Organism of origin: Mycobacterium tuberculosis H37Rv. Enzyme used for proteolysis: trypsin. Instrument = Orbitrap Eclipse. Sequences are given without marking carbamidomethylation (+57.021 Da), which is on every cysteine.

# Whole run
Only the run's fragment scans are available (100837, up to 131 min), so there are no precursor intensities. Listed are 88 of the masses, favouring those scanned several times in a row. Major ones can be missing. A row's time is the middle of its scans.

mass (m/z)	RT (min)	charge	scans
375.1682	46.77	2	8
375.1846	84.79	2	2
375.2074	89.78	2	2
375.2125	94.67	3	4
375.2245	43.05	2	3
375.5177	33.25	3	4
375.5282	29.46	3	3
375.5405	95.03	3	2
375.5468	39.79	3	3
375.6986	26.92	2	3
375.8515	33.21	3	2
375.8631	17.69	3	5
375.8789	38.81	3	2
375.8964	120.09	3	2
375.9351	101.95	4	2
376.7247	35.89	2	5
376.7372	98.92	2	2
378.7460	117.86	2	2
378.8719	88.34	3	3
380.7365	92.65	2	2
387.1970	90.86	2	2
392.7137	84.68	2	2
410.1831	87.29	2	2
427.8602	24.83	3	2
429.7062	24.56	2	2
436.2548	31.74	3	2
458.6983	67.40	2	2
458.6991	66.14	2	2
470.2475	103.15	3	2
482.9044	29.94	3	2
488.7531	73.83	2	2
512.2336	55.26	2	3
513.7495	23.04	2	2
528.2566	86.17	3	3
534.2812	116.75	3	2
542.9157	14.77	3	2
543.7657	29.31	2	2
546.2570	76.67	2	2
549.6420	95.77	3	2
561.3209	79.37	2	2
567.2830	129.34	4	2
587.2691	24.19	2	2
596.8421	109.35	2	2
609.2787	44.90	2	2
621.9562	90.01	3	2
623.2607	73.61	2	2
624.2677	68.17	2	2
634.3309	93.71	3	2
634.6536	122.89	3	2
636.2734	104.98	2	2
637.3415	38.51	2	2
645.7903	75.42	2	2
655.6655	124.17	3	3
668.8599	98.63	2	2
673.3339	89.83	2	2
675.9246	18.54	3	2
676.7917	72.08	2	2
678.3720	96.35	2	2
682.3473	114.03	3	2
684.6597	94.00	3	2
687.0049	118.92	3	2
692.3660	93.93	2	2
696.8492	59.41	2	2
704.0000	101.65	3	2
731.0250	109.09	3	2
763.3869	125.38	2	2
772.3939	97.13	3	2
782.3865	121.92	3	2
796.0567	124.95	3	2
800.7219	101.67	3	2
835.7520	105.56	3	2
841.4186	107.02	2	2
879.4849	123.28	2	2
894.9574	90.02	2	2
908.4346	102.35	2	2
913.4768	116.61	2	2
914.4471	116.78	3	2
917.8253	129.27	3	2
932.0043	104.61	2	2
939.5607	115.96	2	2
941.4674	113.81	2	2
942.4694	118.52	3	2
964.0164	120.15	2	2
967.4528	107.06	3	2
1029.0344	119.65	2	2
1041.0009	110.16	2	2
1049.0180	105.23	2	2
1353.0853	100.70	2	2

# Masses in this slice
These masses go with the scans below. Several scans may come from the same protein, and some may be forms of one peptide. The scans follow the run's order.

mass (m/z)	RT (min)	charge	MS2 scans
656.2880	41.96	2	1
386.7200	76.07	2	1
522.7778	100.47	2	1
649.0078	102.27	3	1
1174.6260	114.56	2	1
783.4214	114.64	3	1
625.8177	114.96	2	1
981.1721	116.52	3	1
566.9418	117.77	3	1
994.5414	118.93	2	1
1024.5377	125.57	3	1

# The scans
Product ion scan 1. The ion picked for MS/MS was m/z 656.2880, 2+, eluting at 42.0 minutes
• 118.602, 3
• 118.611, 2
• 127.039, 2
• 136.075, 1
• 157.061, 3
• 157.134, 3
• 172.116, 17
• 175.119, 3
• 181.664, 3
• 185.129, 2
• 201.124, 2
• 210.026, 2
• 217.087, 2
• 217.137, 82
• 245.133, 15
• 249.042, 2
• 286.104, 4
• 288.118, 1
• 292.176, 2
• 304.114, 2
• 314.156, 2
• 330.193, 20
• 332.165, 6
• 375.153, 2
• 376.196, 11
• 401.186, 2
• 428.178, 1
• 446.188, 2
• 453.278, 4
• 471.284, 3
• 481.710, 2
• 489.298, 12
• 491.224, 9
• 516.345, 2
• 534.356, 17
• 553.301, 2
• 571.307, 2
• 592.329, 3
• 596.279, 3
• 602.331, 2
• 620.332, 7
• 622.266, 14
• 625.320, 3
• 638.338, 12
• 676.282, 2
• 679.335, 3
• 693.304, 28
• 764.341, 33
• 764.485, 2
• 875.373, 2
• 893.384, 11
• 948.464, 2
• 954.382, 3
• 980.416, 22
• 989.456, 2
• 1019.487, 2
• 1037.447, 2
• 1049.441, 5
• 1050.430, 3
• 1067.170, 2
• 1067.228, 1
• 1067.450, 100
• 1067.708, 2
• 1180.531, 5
Peaks accounted for: 175.12 = y1, 201.12 = internal IS, 217.14 = a2, 245.13 = b2, 286.10 = internal SSE-H2O, 288.12 = internal SEA, 304.11 = internal SSE, 314.16 = b3-H2O, 332.17 = b3, 375.15 = internal SSEA, 376.20 = y3, 401.19 = b4-H2O, 481.71 = y9-H2O^2+, 491.22 = y4, 622.27 = y5, 676.28 = y6-NH3, 693.30 = y6, 764.34 = y7, 875.37 = y8-H2O, 893.38 = y8, 980.42 = y9, 1049.44 = y10-H2O, 1050.43 = b10, 1067.45 = y10, 1180.53 = y11
Plausible peptides:
* MISSEAAMDNSR [confident]

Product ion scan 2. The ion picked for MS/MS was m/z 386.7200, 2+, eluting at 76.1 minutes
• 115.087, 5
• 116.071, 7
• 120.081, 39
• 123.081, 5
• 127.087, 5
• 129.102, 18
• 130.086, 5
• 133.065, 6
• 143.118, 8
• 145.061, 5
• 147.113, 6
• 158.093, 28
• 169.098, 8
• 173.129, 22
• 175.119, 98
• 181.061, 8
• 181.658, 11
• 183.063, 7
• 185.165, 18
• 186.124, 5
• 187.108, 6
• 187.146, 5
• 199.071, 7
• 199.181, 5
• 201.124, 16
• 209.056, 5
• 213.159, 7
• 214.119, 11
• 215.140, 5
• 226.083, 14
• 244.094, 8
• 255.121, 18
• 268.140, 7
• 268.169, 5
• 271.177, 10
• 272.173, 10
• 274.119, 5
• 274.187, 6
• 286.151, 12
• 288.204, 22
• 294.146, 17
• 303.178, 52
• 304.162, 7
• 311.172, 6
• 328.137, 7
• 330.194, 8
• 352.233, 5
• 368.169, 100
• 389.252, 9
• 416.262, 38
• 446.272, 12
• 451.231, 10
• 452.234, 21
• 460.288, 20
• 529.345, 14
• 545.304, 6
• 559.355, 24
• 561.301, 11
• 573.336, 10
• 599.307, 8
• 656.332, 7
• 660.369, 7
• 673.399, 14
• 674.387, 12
Peaks accounted for: 158.09 = y1-NH3, 175.12 = y1, 226.08 = b2-H2O, 244.09 = b2, 286.15 = y3-NH3, 303.18 = y3, 416.26 = y4, 529.35 = y5
Plausible peptides:
* ENLLGAR [probable]

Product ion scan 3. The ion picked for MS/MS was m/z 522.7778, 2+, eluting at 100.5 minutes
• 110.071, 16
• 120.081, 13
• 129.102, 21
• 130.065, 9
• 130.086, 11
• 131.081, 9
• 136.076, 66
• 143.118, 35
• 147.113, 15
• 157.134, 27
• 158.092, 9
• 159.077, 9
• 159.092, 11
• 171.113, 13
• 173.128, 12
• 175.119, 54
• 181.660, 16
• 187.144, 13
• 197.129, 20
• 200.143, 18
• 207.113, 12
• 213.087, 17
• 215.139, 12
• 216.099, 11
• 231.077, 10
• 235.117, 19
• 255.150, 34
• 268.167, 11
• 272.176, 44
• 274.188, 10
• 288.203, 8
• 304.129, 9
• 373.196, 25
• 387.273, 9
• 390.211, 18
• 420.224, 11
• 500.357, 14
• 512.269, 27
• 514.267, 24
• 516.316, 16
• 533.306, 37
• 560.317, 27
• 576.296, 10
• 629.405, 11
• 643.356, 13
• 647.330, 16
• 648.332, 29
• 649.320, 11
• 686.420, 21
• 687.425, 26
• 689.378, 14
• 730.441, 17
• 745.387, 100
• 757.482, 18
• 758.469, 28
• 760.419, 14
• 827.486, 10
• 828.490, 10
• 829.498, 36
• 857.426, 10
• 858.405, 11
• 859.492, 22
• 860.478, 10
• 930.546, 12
Peaks accounted for: 158.09 = y1-NH3, 159.09 = Imm-W, 175.12 = y1, 272.18 = a2, 373.20 = y7^2+, 420.22 = y4, 514.27 = parent-NH3^2+, 533.31 = y5, 648.33 = y6, 745.39 = y7
Plausible peptides:
* WLPDLTSGR [confident]

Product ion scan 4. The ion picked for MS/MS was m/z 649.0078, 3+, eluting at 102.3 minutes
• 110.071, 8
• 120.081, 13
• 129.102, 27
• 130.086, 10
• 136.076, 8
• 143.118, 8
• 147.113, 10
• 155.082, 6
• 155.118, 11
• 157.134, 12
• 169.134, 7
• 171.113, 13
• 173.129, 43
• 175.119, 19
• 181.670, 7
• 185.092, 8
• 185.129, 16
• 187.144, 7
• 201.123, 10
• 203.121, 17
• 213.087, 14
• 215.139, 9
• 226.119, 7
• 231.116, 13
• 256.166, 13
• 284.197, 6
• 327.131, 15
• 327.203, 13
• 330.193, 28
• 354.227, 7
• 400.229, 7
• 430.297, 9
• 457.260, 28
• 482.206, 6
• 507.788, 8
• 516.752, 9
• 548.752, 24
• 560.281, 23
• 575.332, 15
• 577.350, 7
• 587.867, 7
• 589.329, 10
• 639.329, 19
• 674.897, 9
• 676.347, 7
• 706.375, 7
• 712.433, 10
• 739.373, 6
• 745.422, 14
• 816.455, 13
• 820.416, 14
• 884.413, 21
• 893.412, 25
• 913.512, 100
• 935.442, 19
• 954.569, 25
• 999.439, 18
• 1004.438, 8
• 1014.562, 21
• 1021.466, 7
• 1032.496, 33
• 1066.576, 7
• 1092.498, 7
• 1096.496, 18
Peaks accounted for: 129.10 = y1-H2O, 130.09 = y1-NH3, 147.11 = y1, 157.13 = a2, 185.13 = b2, 676.35 = y6, 893.41 = y8, 1004.44 = y9-NH3, 1021.47 = y9, 1092.50 = y10
Plausible peptides:
* IAIAALATGAAQGCVDESVK [probable]
Another precursor seems to contribute: TVPDNMGM[Oxidation]LFR (2+), giving 175.12 = y1, 201.12 = b2, 639.33 = y5, 884.41 = y7, 999.44 = y8, 1096.50 = y9

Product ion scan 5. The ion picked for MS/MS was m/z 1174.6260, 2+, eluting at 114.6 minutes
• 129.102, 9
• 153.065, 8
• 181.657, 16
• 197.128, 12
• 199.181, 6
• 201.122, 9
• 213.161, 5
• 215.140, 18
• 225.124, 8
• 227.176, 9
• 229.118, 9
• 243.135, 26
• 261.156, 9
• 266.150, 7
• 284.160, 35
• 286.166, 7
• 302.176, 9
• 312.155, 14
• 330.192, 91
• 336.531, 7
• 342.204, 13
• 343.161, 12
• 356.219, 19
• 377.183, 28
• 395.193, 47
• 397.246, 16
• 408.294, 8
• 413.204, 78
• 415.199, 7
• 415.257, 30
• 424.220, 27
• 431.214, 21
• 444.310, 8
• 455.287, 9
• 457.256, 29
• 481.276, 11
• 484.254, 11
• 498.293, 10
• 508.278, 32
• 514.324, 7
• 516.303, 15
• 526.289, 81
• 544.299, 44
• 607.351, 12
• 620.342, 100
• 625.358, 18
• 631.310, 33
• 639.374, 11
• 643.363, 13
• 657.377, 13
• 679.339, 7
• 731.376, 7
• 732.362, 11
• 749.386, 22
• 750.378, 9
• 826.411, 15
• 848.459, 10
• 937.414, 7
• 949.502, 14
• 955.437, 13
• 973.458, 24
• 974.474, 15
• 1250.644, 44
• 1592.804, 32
Peaks accounted for: 129.10 = y1-H2O, 197.13 = internal VP, 199.18 = internal II-CO, 201.12 = internal IS, 213.16 = internal IV, 215.14 = a2, 225.12 = b2-H2O, 227.18 = internal II, 229.12 = internal VE, 243.14 = b2, 261.16 = y2, 266.15 = internal VPS-H2O, 284.16 = internal VPS, 312.16 = b3-H2O, 343.16 = internal PSGT, 377.18 = internal VYN, 397.25 = internal IVPS, 413.20 = b4-H2O, 415.26 = internal ISTI, 424.22 = y3, 431.21 = b4, 516.30 = a5, 526.29 = b5-H2O, 544.30 = b5, 620.34 = y5, 631.31 = internal PGFTVE, 639.37 = b6-H2O, 657.38 = b6, 731.38 = y6-H2O, 732.36 = y6-NH3, 749.39 = y6, 848.46 = y7, 949.50 = y8, 1250.64 = y11, 1592.80 = y15
Plausible peptides:
* EISTIIVPSGTPGFTVEPVYNK [confident]

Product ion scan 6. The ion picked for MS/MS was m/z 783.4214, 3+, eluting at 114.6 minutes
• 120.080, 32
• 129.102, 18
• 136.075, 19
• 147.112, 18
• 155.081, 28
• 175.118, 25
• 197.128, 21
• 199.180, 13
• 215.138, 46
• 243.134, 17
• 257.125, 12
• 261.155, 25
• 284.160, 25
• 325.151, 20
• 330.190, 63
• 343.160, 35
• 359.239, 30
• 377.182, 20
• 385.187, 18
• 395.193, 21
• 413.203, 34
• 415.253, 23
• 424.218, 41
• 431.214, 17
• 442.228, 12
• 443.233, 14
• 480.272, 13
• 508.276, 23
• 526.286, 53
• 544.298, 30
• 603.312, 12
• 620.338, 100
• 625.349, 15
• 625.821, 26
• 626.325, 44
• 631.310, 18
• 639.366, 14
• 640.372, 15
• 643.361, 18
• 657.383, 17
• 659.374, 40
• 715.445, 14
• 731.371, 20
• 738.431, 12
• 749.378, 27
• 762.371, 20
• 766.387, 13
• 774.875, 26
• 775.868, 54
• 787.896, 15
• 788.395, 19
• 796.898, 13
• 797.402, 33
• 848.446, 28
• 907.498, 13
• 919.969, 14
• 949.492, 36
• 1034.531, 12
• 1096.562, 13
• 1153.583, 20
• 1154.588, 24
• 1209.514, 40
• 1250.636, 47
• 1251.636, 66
Same neutral mass as scan 5, in a different charge state and at about the same time. Shared peaks include that scan's b6, y2, y3, y5, y6, y7, y8 and y11.
Peaks accounted for: 120.08 = Imm-F, 129.10 = y1-H2O, 136.08 = Imm-Y, 147.11 = y1, 155.08 = internal PG, 197.13 = internal VP, 215.14 = a2, 243.13 = b2, 261.16 = y2, 284.16 = internal VPS, 343.16 = internal PSGT, 377.18 = internal VYN, 413.20 = b4-H2O, 415.25 = internal ISTI, 424.22 = y3, 431.21 = b4, 526.29 = b5-H2O, 544.30 = b5, 603.31 = y5-NH3, 620.34 = y5, 625.82 = y11^2+, 631.31 = internal PGFTVE, 639.37 = b6-H2O, 657.38 = b6, 731.37 = y6-H2O, 738.43 = b7-H2O, 749.38 = y6, 787.90 = y15-H2O^2+, 788.40 = y15-H2O^2+ 13C, 796.90 = y15^2+, 848.45 = y7, 949.49 = y8, 1096.56 = y9, 1153.58 = y10, 1154.59 = y10 13C, 1250.64 = y11, 1251.64 = y11 13C
Plausible peptides:
* EISTIIVPSGTPGFTVEPVYNK [confident]

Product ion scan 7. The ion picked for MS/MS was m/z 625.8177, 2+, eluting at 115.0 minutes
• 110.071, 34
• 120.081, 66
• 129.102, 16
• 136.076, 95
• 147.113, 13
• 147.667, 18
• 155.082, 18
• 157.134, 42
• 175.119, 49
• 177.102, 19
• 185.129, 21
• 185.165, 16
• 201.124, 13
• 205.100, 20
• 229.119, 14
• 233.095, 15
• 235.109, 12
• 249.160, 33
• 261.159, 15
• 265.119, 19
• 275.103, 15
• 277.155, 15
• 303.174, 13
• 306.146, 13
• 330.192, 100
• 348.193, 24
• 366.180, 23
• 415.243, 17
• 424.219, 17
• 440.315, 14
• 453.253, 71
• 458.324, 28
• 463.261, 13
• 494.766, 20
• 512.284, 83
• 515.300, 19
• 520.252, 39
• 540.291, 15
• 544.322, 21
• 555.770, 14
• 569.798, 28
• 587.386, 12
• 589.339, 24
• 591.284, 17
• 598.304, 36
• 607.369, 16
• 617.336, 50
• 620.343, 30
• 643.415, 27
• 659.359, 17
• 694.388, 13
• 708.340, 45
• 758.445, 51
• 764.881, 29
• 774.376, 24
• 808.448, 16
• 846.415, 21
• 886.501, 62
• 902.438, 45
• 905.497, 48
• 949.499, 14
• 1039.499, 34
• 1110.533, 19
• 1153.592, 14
Relative to scan 5, this peptide measures about 1097.62 Da lighter. Shared peaks include scan 5's y2, y3, y5 and y8.
Peaks accounted for: 120.08 = Imm-F, 129.10 = y1-H2O, 136.08 = Imm-Y, 147.11 = y1, 155.08 = b2, 261.16 = y2, 424.22 = y3, 620.34 = y5, 949.50 = y8, 1153.59 = y10
Plausible peptides:
* PGFTVEPVYNK [likely]

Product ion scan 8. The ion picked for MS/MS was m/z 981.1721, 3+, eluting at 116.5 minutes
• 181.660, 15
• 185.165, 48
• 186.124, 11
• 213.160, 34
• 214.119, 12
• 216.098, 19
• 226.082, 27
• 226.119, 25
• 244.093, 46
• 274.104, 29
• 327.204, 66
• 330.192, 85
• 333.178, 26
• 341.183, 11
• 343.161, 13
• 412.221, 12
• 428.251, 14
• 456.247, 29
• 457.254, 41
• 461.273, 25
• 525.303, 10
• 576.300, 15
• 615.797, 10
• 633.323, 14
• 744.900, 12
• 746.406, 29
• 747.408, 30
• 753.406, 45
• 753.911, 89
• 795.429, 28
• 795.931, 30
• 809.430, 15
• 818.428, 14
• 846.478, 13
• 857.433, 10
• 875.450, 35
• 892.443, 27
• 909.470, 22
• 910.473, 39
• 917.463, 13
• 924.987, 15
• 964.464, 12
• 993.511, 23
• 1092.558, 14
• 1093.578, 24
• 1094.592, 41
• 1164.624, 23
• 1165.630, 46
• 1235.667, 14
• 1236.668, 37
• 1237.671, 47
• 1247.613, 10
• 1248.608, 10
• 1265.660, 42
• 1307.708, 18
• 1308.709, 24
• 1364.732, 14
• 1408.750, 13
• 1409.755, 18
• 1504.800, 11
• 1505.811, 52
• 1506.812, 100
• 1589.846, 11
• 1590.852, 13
Peaks accounted for: 333.18 = y3, 576.30 = y6, 633.32 = y7, 892.44 = y10, 1092.56 = y12
Plausible peptides:
* QFITNSGTDITSLVTVTAVTGTTGTAADAK [possible]
Another precursor seems to contribute: IVNEPTAAALAYGLDKGEK (2+), giving 213.16 = b2, 327.20 = b3, 456.25 = b4, 461.27 = y4, 746.41 = y7, 909.47 = y8, 1164.62 = y11, 1235.67 = y12, 1504.80 = y15

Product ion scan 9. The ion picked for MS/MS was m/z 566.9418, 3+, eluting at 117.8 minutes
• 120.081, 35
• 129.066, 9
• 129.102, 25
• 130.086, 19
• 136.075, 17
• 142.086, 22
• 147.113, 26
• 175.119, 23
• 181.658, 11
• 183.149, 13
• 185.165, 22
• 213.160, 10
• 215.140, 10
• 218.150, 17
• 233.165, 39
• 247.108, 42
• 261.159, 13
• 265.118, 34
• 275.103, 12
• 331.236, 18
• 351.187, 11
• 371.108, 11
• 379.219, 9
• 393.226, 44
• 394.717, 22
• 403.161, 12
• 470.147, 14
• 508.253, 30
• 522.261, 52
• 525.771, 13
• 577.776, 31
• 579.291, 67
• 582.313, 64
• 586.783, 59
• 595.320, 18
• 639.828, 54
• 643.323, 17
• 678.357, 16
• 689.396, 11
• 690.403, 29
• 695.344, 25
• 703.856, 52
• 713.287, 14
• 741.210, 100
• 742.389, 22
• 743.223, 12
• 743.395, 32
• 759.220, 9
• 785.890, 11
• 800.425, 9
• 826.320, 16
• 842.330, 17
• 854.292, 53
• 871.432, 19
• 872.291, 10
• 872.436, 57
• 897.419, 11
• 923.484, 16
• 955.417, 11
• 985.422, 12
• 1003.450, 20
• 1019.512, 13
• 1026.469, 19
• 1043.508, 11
Peaks accounted for: 120.08 = Imm-F, 136.08 = Imm-Y, 175.12 = y1, 265.12 = a2, 275.10 = b2-H2O, 393.23 = y3, 403.16 = b3-H2O, 508.25 = y4, 525.77 = y9^2+, 579.29 = y5, 582.31 = y10^2+, 639.83 = y11^2+, 678.36 = y6, 695.34 = y12-NH3^2+, 703.86 = y12^2+, 1003.45 = b8-H2O
Plausible peptides:
* EYQDLRDTVADFAR [confident]

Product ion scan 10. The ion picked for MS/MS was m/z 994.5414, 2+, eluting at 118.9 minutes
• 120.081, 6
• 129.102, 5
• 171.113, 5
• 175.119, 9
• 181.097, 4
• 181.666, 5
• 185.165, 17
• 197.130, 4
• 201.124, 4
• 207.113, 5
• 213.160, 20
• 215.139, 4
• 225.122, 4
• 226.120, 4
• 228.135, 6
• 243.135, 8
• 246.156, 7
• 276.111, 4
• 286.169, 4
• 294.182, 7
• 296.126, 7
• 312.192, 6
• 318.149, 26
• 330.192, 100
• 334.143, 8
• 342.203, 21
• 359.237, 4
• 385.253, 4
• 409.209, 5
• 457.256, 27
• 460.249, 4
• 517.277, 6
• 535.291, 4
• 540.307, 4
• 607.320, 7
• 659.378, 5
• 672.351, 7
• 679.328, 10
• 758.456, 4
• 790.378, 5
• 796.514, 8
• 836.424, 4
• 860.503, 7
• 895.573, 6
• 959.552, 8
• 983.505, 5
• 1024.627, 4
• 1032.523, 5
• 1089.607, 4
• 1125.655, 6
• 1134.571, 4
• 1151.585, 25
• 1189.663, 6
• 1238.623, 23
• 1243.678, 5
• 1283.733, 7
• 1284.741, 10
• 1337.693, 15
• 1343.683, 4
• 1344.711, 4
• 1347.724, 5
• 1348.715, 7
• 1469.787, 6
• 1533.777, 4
Peaks accounted for: 175.12 = y1, 185.17 = a2, 213.16 = b2, 246.16 = y2, 342.20 = b3, 359.24 = y3, 860.50 = y7, 895.57 = y8-CH4SO, 959.55 = y8, 1125.66 = y10-CH4SO, 1189.66 = y10, 1238.62 = b12-H2O, 1283.73 = y12-CH4SO, 1284.74 = y12-CH4SO 13C, 1347.72 = y12, 1469.79 = y14-CH4SO, 1533.78 = y14
Plausible peptides:
* VLEIGEGTTEVQLM[Oxidation]LIAR [confident]

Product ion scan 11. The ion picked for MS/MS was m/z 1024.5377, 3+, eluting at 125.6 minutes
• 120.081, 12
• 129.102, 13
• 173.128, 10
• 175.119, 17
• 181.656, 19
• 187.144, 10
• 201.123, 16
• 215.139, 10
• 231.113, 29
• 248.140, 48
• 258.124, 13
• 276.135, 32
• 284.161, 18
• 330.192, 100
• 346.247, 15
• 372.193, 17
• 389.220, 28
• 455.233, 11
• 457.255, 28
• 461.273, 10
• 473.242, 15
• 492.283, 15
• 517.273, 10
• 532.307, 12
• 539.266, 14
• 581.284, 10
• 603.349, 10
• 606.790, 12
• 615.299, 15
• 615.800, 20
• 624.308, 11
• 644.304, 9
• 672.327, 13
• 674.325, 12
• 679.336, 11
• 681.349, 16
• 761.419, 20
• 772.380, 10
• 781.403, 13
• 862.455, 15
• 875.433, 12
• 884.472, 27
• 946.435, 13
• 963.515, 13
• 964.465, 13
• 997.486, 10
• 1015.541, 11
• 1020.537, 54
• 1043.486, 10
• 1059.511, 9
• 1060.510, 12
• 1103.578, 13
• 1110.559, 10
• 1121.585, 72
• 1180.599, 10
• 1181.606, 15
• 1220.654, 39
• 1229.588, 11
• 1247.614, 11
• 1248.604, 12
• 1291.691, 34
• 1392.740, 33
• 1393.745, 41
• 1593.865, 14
Peaks accounted for: 120.08 = Imm-F, 129.10 = y1-H2O, 173.13 = internal SL-CO, 187.14 = internal IT-CO, 201.12 = internal SL, 215.14 = internal IT, 248.14 = a2, 258.12 = b2-H2O, 276.14 = b2, 346.25 = y3, 372.19 = b3-NH3, 389.22 = b3, 461.27 = y4, 473.24 = b4-NH3, 532.31 = y5, 603.35 = y6, 761.42 = y8, 946.44 = b9-H2O, 963.52 = y10, 1020.54 = y11, 1059.51 = b10-H2O, 1060.51 = b10-H2O 13C, 1103.58 = y12-H2O, 1121.59 = y12, 1220.65 = y13, 1291.69 = y14, 1392.74 = y15, 1393.75 = y15 13C
Plausible peptides:
* QFITNSGTDITSLVTVTAVTGTTGTAADAKK at M+2 [probable]

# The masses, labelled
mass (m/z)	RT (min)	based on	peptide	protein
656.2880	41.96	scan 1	MISSEAAMDNSR	fadE19
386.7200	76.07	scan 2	ENLLGAR	fadE19
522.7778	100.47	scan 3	WLPDLTSGR	fadE19
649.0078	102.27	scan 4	IAIAALATGAAQGCVDESVK	fadE19
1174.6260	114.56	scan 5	EISTIIVPSGTPGFTVEPVYNK	fadE19
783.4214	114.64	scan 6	EISTIIVPSGTPGFTVEPVYNK	fadE19
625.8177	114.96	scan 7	PGFTVEPVYNK (uncertain)	fadE19, if the peptide is right
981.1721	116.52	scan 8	QFITNSGTDITSLVTVTAVTGTTGTAADAK (uncertain)	fadE19, if the peptide is right
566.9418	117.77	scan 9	EYQDLRDTVADFAR	fadE19
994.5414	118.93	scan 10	VLEIGEGTTEVQLM[Oxidation]LIAR	fadE19
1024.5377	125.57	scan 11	QFITNSGTDITSLVTVTAVTGTTGTAADAKK at M+2	fadE19

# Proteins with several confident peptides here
- Scans 1, 2, 3, 4, 5, 6, 9, 10 and 11: 8 peptides of Possible acyl-CoA dehydrogenase FadE19 (MMGC) (fadE19, I6Y0W5). These scans cover residues 16-29, 118-126, 163-215, 236-242, 258-277, 335-346 and 372-389 of its 394 residues. Scans 7 and 8 may belong here too.